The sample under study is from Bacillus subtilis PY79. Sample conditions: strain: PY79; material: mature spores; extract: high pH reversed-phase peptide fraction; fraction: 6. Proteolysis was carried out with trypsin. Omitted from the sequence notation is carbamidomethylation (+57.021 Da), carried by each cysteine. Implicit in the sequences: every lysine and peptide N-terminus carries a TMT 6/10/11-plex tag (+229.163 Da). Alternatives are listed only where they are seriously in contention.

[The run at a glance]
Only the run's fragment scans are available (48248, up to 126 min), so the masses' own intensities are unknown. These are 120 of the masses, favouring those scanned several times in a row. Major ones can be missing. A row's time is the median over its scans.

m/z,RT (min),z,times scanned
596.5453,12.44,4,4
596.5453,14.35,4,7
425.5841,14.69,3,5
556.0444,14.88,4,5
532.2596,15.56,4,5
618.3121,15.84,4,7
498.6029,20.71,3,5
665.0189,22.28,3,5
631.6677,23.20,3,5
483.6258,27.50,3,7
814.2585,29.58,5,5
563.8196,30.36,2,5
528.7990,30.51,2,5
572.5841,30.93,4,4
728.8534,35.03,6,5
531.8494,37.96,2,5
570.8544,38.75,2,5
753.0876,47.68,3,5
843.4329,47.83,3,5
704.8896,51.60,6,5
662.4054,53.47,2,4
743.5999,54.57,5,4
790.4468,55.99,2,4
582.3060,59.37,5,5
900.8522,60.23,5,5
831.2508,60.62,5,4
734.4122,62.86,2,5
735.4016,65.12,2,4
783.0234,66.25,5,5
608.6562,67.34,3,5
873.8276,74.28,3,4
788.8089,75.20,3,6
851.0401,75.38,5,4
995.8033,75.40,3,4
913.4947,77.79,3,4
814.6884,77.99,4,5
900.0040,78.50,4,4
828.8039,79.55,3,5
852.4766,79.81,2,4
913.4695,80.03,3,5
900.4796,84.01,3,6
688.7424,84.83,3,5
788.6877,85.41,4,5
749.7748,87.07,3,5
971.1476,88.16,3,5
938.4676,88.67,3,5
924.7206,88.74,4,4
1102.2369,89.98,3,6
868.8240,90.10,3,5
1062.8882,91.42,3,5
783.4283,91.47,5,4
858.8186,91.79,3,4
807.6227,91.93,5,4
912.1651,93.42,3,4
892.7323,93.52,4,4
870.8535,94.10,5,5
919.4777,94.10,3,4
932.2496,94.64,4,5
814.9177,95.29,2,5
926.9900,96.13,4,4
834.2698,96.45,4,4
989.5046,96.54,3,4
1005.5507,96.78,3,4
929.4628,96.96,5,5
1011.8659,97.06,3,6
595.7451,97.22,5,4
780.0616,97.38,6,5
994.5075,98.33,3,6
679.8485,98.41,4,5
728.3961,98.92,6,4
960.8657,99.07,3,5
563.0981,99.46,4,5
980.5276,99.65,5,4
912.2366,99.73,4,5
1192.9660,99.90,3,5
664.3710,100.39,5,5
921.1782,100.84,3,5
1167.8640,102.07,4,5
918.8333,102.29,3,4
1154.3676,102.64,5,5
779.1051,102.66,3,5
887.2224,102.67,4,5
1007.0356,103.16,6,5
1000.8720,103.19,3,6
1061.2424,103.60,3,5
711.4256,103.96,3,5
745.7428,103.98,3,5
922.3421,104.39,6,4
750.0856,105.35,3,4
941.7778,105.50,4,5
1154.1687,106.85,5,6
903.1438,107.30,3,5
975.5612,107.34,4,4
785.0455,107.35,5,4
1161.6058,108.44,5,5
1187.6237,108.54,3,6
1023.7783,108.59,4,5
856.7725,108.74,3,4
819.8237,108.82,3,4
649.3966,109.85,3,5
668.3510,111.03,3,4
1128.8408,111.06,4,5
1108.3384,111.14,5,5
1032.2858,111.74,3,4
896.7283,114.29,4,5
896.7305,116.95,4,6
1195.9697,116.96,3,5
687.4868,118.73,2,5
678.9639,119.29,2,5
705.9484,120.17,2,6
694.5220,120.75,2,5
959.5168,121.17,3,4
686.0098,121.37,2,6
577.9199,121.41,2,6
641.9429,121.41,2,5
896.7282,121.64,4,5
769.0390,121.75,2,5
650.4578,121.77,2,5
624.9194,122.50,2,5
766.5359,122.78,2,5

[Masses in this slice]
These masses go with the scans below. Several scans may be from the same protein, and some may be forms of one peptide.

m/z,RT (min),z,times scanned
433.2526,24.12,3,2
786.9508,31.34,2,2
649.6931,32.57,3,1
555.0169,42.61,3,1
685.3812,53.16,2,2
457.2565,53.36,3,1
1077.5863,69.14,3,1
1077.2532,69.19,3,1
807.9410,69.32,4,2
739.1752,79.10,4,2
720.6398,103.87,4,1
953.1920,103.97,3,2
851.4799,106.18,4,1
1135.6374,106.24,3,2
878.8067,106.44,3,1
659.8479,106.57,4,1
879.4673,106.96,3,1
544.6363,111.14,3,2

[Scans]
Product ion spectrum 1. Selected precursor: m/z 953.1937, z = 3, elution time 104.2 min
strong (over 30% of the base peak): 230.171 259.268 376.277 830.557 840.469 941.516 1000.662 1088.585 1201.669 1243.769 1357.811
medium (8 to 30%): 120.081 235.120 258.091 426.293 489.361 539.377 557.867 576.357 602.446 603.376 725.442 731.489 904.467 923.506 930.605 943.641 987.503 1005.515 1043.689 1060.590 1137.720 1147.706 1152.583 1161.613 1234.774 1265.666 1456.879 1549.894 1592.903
Putative IDs:
- M[+15.9949]LLGEDTFLPCTPHGIVELLK: 99%
Protein: Bifunctional protein FolD (folD, P54382)
Fragment assignments: 376.277 is y1, 489.361 is y2, 602.446 is y3, 731.489 is y4, 830.557 is y5, 943.641 is y6, 1000.662 is y7, 1137.720 is y8, 1234.774 is y9, 1592.903 is y12, 603.376 is b3, 904.467 is b6, 1005.515 is b7, 1152.583 is b8, 1265.666 is b9, 426.293 is b2-64, 539.377 is b3-64, 725.442 is b5-64, 840.469 is b6-64, 941.516 is b7-64, 987.503 is b7-18, 1088.585 is b8-64, 1201.669 is b9-64, 120.081 is Imm-F, 230.171 is whole tag

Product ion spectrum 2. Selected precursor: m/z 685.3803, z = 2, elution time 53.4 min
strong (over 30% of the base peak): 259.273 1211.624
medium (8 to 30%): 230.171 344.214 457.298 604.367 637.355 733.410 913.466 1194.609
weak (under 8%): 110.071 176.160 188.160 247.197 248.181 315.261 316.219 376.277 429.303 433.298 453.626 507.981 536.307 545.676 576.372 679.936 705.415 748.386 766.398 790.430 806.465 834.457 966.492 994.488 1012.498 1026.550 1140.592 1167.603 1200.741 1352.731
Putative IDs:
- NLFETCK: 99%
Protein: Succinate--CoA ligase [ADP-forming] subunit alpha (sucD, P80865)
Fragment assignments: 376.277 is y1, 536.307 is y2, 637.355 is y3, 766.398 is y4, 913.466 is y5, 1026.550 is y6, 344.214 is b1, 457.298 is b2, 604.367 is b3, 733.410 is b4, 834.457 is b5, 994.488 is b6, 748.386 is y4-18, 316.219 is a1, 429.303 is a2, 576.372 is a3, 705.415 is a4, 806.465 is a5, 966.492 is a6, 230.171 is whole tag

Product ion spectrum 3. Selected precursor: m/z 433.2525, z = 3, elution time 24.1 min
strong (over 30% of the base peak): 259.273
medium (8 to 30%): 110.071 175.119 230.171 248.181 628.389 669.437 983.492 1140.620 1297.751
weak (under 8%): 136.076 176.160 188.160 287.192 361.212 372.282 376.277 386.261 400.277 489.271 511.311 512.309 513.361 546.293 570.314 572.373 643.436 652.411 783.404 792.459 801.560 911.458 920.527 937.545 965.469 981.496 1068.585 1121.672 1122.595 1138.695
Putative IDs:
- MQGYGKR: 90%
Protein: Probable spore germination lipoprotein YhcN (yhcN, P54598)
Fragment assignments: 175.119 is y1, 937.545 is y6, 361.212 is b1, 489.271 is b2, 546.293 is b3, 572.373 is y3-17, 792.459 is y5-17, 920.527 is y6-17, 1297.751 is prec, 136.076 is Imm-Y, 230.171 is whole tag

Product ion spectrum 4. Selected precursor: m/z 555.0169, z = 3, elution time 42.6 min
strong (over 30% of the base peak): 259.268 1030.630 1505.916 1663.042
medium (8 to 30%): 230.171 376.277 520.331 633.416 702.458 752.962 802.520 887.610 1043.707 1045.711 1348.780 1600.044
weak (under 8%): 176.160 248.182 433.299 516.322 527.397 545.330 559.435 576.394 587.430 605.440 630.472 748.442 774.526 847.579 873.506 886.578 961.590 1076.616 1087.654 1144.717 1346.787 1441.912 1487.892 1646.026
Putative IDs:
- KTNIDLSGK: 99%
Protein: Bifunctional protein FolD (folD, P54382)
Fragment assignments: 376.277 is y1, 433.299 is y2, 520.331 is y3, 633.416 is y4, 748.442 is y5, 1076.616 is y8, 587.430 is b1, 802.520 is b3, 1030.630 is b5, 559.435 is a1, 774.526 is a3, 1663.042 is prec, 230.171 is whole tag

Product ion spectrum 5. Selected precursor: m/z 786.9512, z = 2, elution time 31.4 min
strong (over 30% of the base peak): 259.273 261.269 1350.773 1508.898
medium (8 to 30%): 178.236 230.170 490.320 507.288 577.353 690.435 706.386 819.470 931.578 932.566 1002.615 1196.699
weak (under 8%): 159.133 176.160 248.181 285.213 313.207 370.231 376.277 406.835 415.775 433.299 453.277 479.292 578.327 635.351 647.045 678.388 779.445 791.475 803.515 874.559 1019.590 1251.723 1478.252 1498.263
Putative IDs:
- M[+15.9949]GHAGAIISGGK: 99%
Protein: Succinate--CoA ligase [ADP-forming] subunit alpha (sucD, P80865)
Fragment assignments: 376.277 is y1, 433.299 is y2, 490.320 is y3, 577.353 is y4, 690.435 is y5, 803.515 is y6, 874.559 is y7, 931.578 is y8, 1002.615 is y9, 1196.699 is y11, 370.231 is b2-64, 507.288 is b3-64, 578.327 is b4-64, 635.351 is b5-64, 706.386 is b6-64, 819.470 is b7-64, 1019.590 is b9-64, 230.170 is whole tag

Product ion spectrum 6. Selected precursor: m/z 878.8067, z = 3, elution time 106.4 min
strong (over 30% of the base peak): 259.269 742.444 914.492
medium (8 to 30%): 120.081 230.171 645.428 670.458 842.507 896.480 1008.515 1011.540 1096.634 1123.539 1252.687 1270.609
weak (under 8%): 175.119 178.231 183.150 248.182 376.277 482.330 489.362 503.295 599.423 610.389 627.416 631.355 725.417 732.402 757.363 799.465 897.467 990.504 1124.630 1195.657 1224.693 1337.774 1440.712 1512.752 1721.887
Putative IDs:
- RIQNGDPIAGLFDEFTQTVQR: 90%
Protein: Probable spore germination lipoprotein YhcN (yhcN, P54598)
Fragment assignments: 175.119 is y1, 503.295 is y4, 631.355 is y5, 732.402 is y6, 1008.515 is y8, 1123.539 is y9, 1270.609 is y10, 1440.712 is y12, 1721.887 is y15, 627.416 is b3, 990.504 is y8-18, 482.330 is b2-17, 610.389 is b3-17, 896.480 is b6-17, 599.423 is a3, 120.081 is Imm-F, 230.171 is whole tag

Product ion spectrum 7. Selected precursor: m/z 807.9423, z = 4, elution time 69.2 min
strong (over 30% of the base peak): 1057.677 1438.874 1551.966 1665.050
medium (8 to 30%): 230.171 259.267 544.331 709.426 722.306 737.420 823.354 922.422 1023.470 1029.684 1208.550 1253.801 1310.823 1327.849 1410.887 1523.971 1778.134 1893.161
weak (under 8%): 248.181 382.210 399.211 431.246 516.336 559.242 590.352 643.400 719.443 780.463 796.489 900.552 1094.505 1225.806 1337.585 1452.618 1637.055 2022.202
Putative IDs:
- SNIVGKPVGQLLLNENATVTYCHSR: 99%
Protein: Bifunctional protein FolD (folD, P54382)
Fragment assignments: 399.211 is y3, 559.242 is y4, 722.306 is y5, 823.354 is y6, 922.422 is y7, 1023.470 is y8, 1094.505 is y9, 1208.550 is y10, 1337.585 is y11, 431.246 is b2, 544.331 is b3, 643.400 is b4, 1057.677 is b6, 1253.801 is b8, 1310.823 is b9, 1438.874 is b10, 1551.966 is b11, 1665.050 is b12, 1778.134 is b13, 516.336 is a3, 1029.684 is a6, 1225.806 is a8, 1410.887 is a10, 1523.971 is a11, 1637.055 is a12, 382.210 is int. PVGQ, 230.171 is whole tag

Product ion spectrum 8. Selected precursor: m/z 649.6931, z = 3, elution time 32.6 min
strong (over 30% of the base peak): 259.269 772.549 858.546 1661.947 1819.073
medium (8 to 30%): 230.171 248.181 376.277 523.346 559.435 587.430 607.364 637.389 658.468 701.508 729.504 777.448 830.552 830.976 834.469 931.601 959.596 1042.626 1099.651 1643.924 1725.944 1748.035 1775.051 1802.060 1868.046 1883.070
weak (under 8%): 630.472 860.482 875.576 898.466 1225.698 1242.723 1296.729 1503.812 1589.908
Putative IDs:
- KAAETM[+15.9949]GM[+15.9949]NFK: 99%
Protein: Bifunctional protein FolD (folD, P54382)
Fragment assignments: 376.277 is y1, 523.346 is y2, 637.389 is y3, 587.430 is b1, 658.468 is b2, 729.504 is b3, 858.546 is b4, 959.596 is b5, 777.448 is y5-64, 1042.626 is b6-64, 1099.651 is b7-64, 559.435 is a1, 630.472 is a2, 701.508 is a3, 830.552 is a4, 931.601 is a5, 230.171 is whole tag

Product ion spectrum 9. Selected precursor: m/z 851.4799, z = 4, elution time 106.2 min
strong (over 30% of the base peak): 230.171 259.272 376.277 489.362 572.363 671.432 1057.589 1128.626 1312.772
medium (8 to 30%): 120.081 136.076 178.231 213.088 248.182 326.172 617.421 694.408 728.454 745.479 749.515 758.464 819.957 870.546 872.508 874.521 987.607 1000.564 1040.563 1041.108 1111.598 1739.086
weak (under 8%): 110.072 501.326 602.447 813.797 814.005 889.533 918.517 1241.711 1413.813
Putative IDs:
- LASAVSNQGALGSLASGYLTPDLLEQQIK: 99%
Protein: Probable nitronate monooxygenase (yrpB, O05413)
Fragment assignments: 376.277 is y1, 489.362 is y2, 617.421 is y3, 745.479 is y4, 874.521 is y5, 987.607 is y6, 1312.772 is y9, 1413.813 is y10, 501.326 is b3, 572.363 is b4, 671.432 is b5, 758.464 is b6, 872.508 is b7, 1000.564 is b8, 1057.589 is b9, 1128.626 is b10, 1241.711 is b11, 728.454 is y4-17, 1040.563 is b9-17, 1111.598 is b10-17, 213.088 is int. PD, 326.172 is int. PDL, 136.076 is Imm-Y, 230.171 is whole tag

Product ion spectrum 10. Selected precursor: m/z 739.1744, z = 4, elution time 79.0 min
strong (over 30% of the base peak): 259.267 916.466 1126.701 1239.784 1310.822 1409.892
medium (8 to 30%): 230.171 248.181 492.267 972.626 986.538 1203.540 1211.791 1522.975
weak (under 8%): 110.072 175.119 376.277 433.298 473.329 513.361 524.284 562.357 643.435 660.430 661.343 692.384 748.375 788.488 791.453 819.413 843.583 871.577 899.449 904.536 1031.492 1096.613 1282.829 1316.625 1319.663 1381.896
Putative IDs:
- KQGVTPGLAVILIGDDPASHSYVR selected as M+2: 99%
Protein: Bifunctional protein FolD (folD, P54382)
Fragment assignments: 175.119 is y1, 524.284 is y4, 661.343 is y5, 748.375 is y6, 819.413 is y7, 916.466 is y8, 1031.492 is y9, 1203.540 is y11, 1316.625 is y12, 871.577 is b4, 972.626 is b5, 1126.701 is b7, 1239.784 is b8, 1310.822 is b9, 1409.892 is b10, 1522.975 is b11, 843.583 is a4, 1211.791 is a8, 1282.829 is a9, 1381.896 is a10, 110.072 is Imm-H, 230.171 is whole tag

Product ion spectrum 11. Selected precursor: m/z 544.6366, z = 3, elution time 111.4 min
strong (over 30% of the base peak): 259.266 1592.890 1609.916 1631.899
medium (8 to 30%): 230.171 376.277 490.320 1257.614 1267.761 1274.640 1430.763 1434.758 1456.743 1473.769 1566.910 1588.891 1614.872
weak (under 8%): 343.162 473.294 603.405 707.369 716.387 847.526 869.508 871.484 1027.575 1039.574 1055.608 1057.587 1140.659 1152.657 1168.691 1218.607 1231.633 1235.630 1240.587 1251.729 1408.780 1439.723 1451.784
Putative IDs: none found

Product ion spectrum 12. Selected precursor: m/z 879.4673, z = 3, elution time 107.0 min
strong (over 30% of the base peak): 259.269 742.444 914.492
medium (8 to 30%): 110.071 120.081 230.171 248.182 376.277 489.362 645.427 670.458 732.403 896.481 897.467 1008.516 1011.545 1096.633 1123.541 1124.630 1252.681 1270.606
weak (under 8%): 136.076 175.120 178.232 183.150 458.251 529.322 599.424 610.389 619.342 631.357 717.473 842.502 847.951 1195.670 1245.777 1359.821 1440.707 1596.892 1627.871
Putative IDs:
- RIQN[+0.9840]GDPIAGLFDEFTQTVQR selected as M+1: 90%
Protein: Probable spore germination lipoprotein YhcN (yhcN, P54598)
Fragment assignments: 175.120 is y1, 631.357 is y5, 732.403 is y6, 1008.516 is y8, 1123.541 is y9, 1270.606 is y10, 1440.707 is y12, 742.444 is b4, 914.492 is b6, 1011.545 is b7, 1124.630 is b8, 1195.670 is b9, 1252.681 is b10, 1627.871 is b13, 610.389 is b3-17, 896.481 is b6-18, 897.467 is b6-17, 599.424 is a3, 1096.633 is a8, 120.081 is Imm-F, 230.171 is whole tag

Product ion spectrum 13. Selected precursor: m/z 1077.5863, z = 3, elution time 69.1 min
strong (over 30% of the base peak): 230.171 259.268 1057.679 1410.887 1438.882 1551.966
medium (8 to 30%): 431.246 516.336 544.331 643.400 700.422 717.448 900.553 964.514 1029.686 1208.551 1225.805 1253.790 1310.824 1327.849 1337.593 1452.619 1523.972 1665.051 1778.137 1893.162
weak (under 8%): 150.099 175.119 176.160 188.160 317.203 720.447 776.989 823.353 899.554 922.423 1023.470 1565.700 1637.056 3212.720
Putative IDs:
- SNIVGKPVGQLLLN[+0.9840]ENATVTYCHSR selected as M+1: 90%
Protein: Bifunctional protein FolD (folD, P54382)
Fragment assignments: 175.119 is y1, 823.353 is y6, 922.423 is y7, 1023.470 is y8, 1208.551 is y10, 1337.593 is y11, 1452.619 is y12, 1565.700 is y13, 317.203 is b1, 431.246 is b2, 544.331 is b3, 643.400 is b4, 700.422 is b5, 1057.679 is b6, 1310.824 is b9, 1438.882 is b10, 1551.966 is b11, 1665.051 is b12, 1778.137 is b13, 1893.162 is b14, 516.336 is a3, 1029.686 is a6, 1410.887 is a10, 1523.972 is a11, 1637.056 is a12, 230.171 is whole tag

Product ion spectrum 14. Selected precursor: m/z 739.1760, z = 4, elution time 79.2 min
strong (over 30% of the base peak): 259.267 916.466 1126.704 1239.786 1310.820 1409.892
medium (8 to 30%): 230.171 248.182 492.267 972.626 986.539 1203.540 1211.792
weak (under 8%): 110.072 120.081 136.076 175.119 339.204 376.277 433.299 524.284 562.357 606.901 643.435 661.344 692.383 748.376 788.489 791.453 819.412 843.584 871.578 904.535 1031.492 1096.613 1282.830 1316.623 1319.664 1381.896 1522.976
Putative IDs:
- KQGVTPGLAVILIGDDPASHSYVR selected as M+2: 99%
Protein: Bifunctional protein FolD (folD, P54382)
Fragment assignments: 175.119 is y1, 524.284 is y4, 661.344 is y5, 748.376 is y6, 819.412 is y7, 916.466 is y8, 1031.492 is y9, 1203.540 is y11, 1316.623 is y12, 871.578 is b4, 972.626 is b5, 1126.704 is b7, 1239.786 is b8, 1310.820 is b9, 1409.892 is b10, 1522.976 is b11, 843.584 is a4, 1211.792 is a8, 1282.830 is a9, 1381.896 is a10, 339.204 is int. PGLA, 110.072 is Imm-H, 136.076 is Imm-Y, 230.171 is whole tag

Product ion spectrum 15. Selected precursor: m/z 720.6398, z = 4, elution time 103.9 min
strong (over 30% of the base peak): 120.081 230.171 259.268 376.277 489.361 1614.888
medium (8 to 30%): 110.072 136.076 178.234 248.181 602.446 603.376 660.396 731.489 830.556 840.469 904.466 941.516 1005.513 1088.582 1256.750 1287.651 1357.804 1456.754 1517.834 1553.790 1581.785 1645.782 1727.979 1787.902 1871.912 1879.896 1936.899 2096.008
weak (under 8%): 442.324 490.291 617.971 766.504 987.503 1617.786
Putative IDs: unassigned

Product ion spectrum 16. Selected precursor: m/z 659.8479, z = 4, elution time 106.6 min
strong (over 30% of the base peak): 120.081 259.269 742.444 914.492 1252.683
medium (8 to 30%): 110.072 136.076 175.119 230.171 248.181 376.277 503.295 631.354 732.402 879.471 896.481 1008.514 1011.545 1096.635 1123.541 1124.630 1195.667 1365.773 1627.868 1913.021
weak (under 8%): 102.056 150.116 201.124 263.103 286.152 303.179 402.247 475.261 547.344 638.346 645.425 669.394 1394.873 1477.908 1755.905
Putative IDs:
- RIQN[+0.9840]GDPIAGLFDEFTQTVQR selected as M+1: 90%
Protein: Probable spore germination lipoprotein YhcN (yhcN, P54598)
Fragment assignments: 175.119 is y1, 303.179 is y2, 402.247 is y3, 503.295 is y4, 631.354 is y5, 732.402 is y6, 879.471 is y7, 1008.514 is y8, 1123.541 is y9, 742.444 is b4, 914.492 is b6, 1011.545 is b7, 1124.630 is b8, 1195.667 is b9, 1252.683 is b10, 1365.773 is b11, 1627.868 is b13, 286.152 is y2-17, 896.481 is b6-18, 1096.635 is a8, 201.124 is int. TV, 263.103 is int. FD, 102.056 is Imm-E, 120.081 is Imm-F, 230.171 is whole tag

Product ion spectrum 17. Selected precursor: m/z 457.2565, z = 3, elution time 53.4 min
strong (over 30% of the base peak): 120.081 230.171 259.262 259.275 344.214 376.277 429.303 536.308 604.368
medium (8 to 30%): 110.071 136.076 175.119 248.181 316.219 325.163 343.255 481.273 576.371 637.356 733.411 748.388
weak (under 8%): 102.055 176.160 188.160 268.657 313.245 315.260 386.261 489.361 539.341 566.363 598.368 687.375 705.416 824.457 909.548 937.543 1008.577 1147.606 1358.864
The same neutral mass as scan 2, at another charge and at about the same time. Shared peaks include scan 2's b1, b3, b4, y1, y2 and y3.
Putative IDs:
- NLFETCK: 99%
Protein: Succinate--CoA ligase [ADP-forming] subunit alpha (sucD, P80865)
Fragment assignments: 376.277 is y1, 536.308 is y2, 268.657 is y2^2, 637.356 is y3, 344.214 is b1, 604.368 is b3, 733.411 is b4, 748.388 is y4-18, 316.219 is a1, 429.303 is a2, 576.371 is a3, 705.416 is a4, 102.055 is Imm-E, 120.081 is Imm-F, 230.171 is whole tag

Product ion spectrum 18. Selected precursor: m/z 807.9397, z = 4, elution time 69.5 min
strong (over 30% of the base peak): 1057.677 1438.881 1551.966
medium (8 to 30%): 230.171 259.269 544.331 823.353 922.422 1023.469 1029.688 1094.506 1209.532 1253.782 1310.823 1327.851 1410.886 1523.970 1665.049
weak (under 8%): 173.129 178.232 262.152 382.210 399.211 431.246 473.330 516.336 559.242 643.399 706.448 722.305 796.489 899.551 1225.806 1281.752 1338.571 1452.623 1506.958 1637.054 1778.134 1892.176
Same precursor as scan 7 and at about the same time. Shared peaks include that scan's b13, y3, y4, y5, y6, y7, y8 and y9.
Putative IDs:
- SNIVGKPVGQLLLNENATVTYCHSR: 90%
Protein: Bifunctional protein FolD (folD, P54382)
Fragment assignments: 262.152 is y2, 399.211 is y3, 559.242 is y4, 722.305 is y5, 823.353 is y6, 922.422 is y7, 1023.469 is y8, 1094.506 is y9, 431.246 is b2, 544.331 is b3, 643.399 is b4, 1057.677 is b6, 1310.823 is b9, 1438.881 is b10, 1551.966 is b11, 1665.049 is b12, 1778.134 is b13, 1892.176 is b14, 516.336 is a3, 1029.688 is a6, 1410.886 is a10, 1523.970 is a11, 1637.054 is a12, 382.210 is int. PVGQ, 230.171 is whole tag

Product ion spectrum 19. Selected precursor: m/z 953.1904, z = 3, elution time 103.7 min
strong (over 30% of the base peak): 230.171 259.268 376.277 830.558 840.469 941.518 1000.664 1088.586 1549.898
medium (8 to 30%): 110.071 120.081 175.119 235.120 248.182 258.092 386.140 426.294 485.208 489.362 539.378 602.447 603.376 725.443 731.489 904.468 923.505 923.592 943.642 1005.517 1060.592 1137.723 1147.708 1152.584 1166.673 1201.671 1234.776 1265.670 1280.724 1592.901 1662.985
The same precursor as scan 1 and at about the same time. The peaks in common include that scan's y3, y4, y5, y6, y7, y8, y9 and y12.
Putative IDs:
- M[+15.9949]LLGEDTFLPCTPHGIVELLK: 99%
Protein: Bifunctional protein FolD (folD, P54382)
Fragment assignments: 376.277 is y1, 489.362 is y2, 602.447 is y3, 731.489 is y4, 830.558 is y5, 943.642 is y6, 1000.664 is y7, 1137.723 is y8, 1234.776 is y9, 1592.901 is y12, 603.376 is b3, 904.468 is b6, 1005.517 is b7, 1152.584 is b8, 1265.670 is b9, 426.294 is b2-64, 539.378 is b3-64, 725.443 is b5-64, 840.469 is b6-64, 941.518 is b7-64, 1088.586 is b8-64, 1201.671 is b9-64, 235.120 is int. PH, 258.092 is int. PC, 110.071 is Imm-H, 120.081 is Imm-F, 230.171 is whole tag

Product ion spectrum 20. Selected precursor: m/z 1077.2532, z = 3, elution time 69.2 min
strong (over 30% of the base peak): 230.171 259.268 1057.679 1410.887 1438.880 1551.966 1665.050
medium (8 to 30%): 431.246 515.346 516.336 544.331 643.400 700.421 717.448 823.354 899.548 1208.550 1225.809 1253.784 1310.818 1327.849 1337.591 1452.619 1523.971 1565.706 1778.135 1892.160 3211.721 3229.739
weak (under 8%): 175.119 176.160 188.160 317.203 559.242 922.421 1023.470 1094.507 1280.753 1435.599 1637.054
Relative to scan 7, this peptide measures about 1.00 Da heavier. Recurring here: that scan's b13, y4, y6, y7, y8, y9, y10 and y11.
Putative IDs:
- SNIVGKPVGQLLLN[+0.9840]ENATVTYCHSR: 98%
Protein: Bifunctional protein FolD (folD, P54382)
Fragment assignments: 175.119 is y1, 559.242 is y4, 823.354 is y6, 922.421 is y7, 1023.470 is y8, 1094.507 is y9, 1208.550 is y10, 1337.591 is y11, 1452.619 is y12, 1565.706 is y13, 317.203 is b1, 431.246 is b2, 544.331 is b3, 643.400 is b4, 700.421 is b5, 1057.679 is b6, 1310.818 is b9, 1438.880 is b10, 1551.966 is b11, 1665.050 is b12, 1778.135 is b13, 1435.599 is y12-17, 516.336 is a3, 1410.887 is a10, 1523.971 is a11, 1637.054 is a12, 3229.739 is prec, 230.171 is whole tag

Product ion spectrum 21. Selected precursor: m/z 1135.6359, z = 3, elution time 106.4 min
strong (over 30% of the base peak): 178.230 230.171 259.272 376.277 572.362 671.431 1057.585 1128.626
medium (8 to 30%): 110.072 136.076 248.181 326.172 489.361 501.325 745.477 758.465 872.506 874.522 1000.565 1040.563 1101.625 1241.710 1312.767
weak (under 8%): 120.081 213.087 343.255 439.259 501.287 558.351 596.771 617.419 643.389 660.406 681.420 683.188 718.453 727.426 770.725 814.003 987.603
Putative IDs:
- LASAVSNQGALGSLASGYLTPDLLEQQIK selected as M+2: 99%
Protein: Probable nitronate monooxygenase (yrpB, O05413)
Fragment assignments: 376.277 is y1, 489.361 is y2, 617.419 is y3, 745.477 is y4, 874.522 is y5, 987.603 is y6, 1312.767 is y9, 343.255 is b1, 501.325 is b3, 572.362 is b4, 671.431 is b5, 758.465 is b6, 872.506 is b7, 1000.565 is b8, 1057.585 is b9, 1128.626 is b10, 1241.710 is b11, 1040.563 is b9-17, 213.087 is int. PD, 326.172 is int. PDL, 439.259 is int. PDLL, 136.076 is Imm-Y, 230.171 is whole tag

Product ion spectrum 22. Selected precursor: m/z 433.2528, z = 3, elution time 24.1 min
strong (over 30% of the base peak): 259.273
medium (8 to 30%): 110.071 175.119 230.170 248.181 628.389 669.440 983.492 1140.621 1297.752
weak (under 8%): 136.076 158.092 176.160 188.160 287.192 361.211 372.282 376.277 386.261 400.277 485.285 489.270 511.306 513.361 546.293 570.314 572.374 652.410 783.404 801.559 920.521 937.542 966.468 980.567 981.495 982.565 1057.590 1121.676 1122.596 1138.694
Same precursor as scan 3 and at about the same time. The peaks in common include scan 3's b1, b2, b3, y1 and y6.
Putative IDs:
- MQGYGKR: 90%
Protein: Probable spore germination lipoprotein YhcN (yhcN, P54598)
Fragment assignments: 175.119 is y1, 937.542 is y6, 361.211 is b1, 489.270 is b2, 546.293 is b3, 158.092 is y1-17, 572.374 is y3-17, 920.521 is y6-17, 1297.752 is prec, 136.076 is Imm-Y, 230.170 is whole tag

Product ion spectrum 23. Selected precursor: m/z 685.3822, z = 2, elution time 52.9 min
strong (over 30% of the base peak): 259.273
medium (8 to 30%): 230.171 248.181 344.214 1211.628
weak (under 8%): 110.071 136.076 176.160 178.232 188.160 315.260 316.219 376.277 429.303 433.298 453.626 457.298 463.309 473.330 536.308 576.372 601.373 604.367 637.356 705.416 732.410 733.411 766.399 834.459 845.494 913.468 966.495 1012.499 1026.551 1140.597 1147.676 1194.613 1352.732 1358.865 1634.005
The same neutral mass as scan 17, at another charge and at about the same time. The peaks in common include that scan's b1, b3, b4, y1, y2 and y3.
Putative IDs:
- NLFETCK: 99%
Protein: Succinate--CoA ligase [ADP-forming] subunit alpha (sucD, P80865)
Fragment assignments: 376.277 is y1, 536.308 is y2, 637.356 is y3, 766.399 is y4, 913.468 is y5, 1026.551 is y6, 344.214 is b1, 457.298 is b2, 604.367 is b3, 733.411 is b4, 834.459 is b5, 316.219 is a1, 429.303 is a2, 576.372 is a3, 705.416 is a4, 230.171 is whole tag

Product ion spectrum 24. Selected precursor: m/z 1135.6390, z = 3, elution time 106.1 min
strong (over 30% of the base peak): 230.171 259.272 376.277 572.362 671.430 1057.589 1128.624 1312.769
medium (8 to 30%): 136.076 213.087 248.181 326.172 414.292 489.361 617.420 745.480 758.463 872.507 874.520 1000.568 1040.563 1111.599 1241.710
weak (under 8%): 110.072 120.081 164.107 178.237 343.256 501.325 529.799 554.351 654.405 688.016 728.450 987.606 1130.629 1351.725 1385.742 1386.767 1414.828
Putative IDs:
- LASAVSNQGALGSLASGYLTPDLLEQQIK selected as M+2: 99%
Protein: Probable nitronate monooxygenase (yrpB, O05413)
Fragment assignments: 376.277 is y1, 489.361 is y2, 617.420 is y3, 745.480 is y4, 874.520 is y5, 987.606 is y6, 1312.769 is y9, 343.256 is b1, 414.292 is b2, 501.325 is b3, 572.362 is b4, 671.430 is b5, 758.463 is b6, 872.507 is b7, 1000.568 is b8, 1057.589 is b9, 1128.624 is b10, 1241.710 is b11, 728.450 is y4-17, 554.351 is b4-18, 1040.563 is b9-17, 1111.599 is b10-17, 213.087 is int. PD, 326.172 is int. PDL, 136.076 is Imm-Y, 230.171 is whole tag

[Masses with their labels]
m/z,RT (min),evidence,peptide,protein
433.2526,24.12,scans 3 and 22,MQGYGKR,yhcN
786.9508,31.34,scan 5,M[+15.9949]GHAGAIISGGK,sucD
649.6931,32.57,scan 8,KAAETM[+15.9949]GM[+15.9949]NFK,folD
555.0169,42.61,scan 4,KTNIDLSGK,folD
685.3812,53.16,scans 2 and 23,NLFETCK,sucD
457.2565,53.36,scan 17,NLFETCK,sucD
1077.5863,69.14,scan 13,SNIVGKPVGQLLLN[+0.9840]ENATVTYCHSR selected as M+1,folD
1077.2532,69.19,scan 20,SNIVGKPVGQLLLN[+0.9840]ENATVTYCHSR,folD
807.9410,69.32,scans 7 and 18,SNIVGKPVGQLLLNENATVTYCHSR,folD
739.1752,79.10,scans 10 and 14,KQGVTPGLAVILIGDDPASHSYVR selected as M+2,folD
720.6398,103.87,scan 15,unknown,-
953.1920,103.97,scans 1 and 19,M[+15.9949]LLGEDTFLPCTPHGIVELLK,folD
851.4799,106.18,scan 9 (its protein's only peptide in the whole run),LASAVSNQGALGSLASGYLTPDLLEQQIK,yrpB (rests on one peptide)
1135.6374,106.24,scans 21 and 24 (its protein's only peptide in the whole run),LASAVSNQGALGSLASGYLTPDLLEQQIK selected as M+2,yrpB (rests on one peptide)
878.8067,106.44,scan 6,RIQNGDPIAGLFDEFTQTVQR,yhcN
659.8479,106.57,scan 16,RIQN[+0.9840]GDPIAGLFDEFTQTVQR selected as M+1,yhcN
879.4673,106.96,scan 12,RIQN[+0.9840]GDPIAGLFDEFTQTVQR selected as M+1,yhcN
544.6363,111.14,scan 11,unknown,-

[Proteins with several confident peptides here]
- Scans 1, 4, 7, 8, 10, 13, 14, 18, 19 and 20: 5 peptides of Bifunctional protein FolD (folD, P54382). These scans cover residues 28-51, 55-65, 130-159 and 167-191 of its 283 residues.
- Scans 2, 5, 17 and 23: 2 peptides of Succinate--CoA ligase [ADP-forming] subunit alpha (sucD, P80865). These scans cover residues 245-256 and 292-298 of its 300 residues.
- Scans 3, 6, 12, 16 and 22: 2 peptides of Probable spore germination lipoprotein YhcN (yhcN, P54598). These scans cover residues 157-183 of its 189 residues.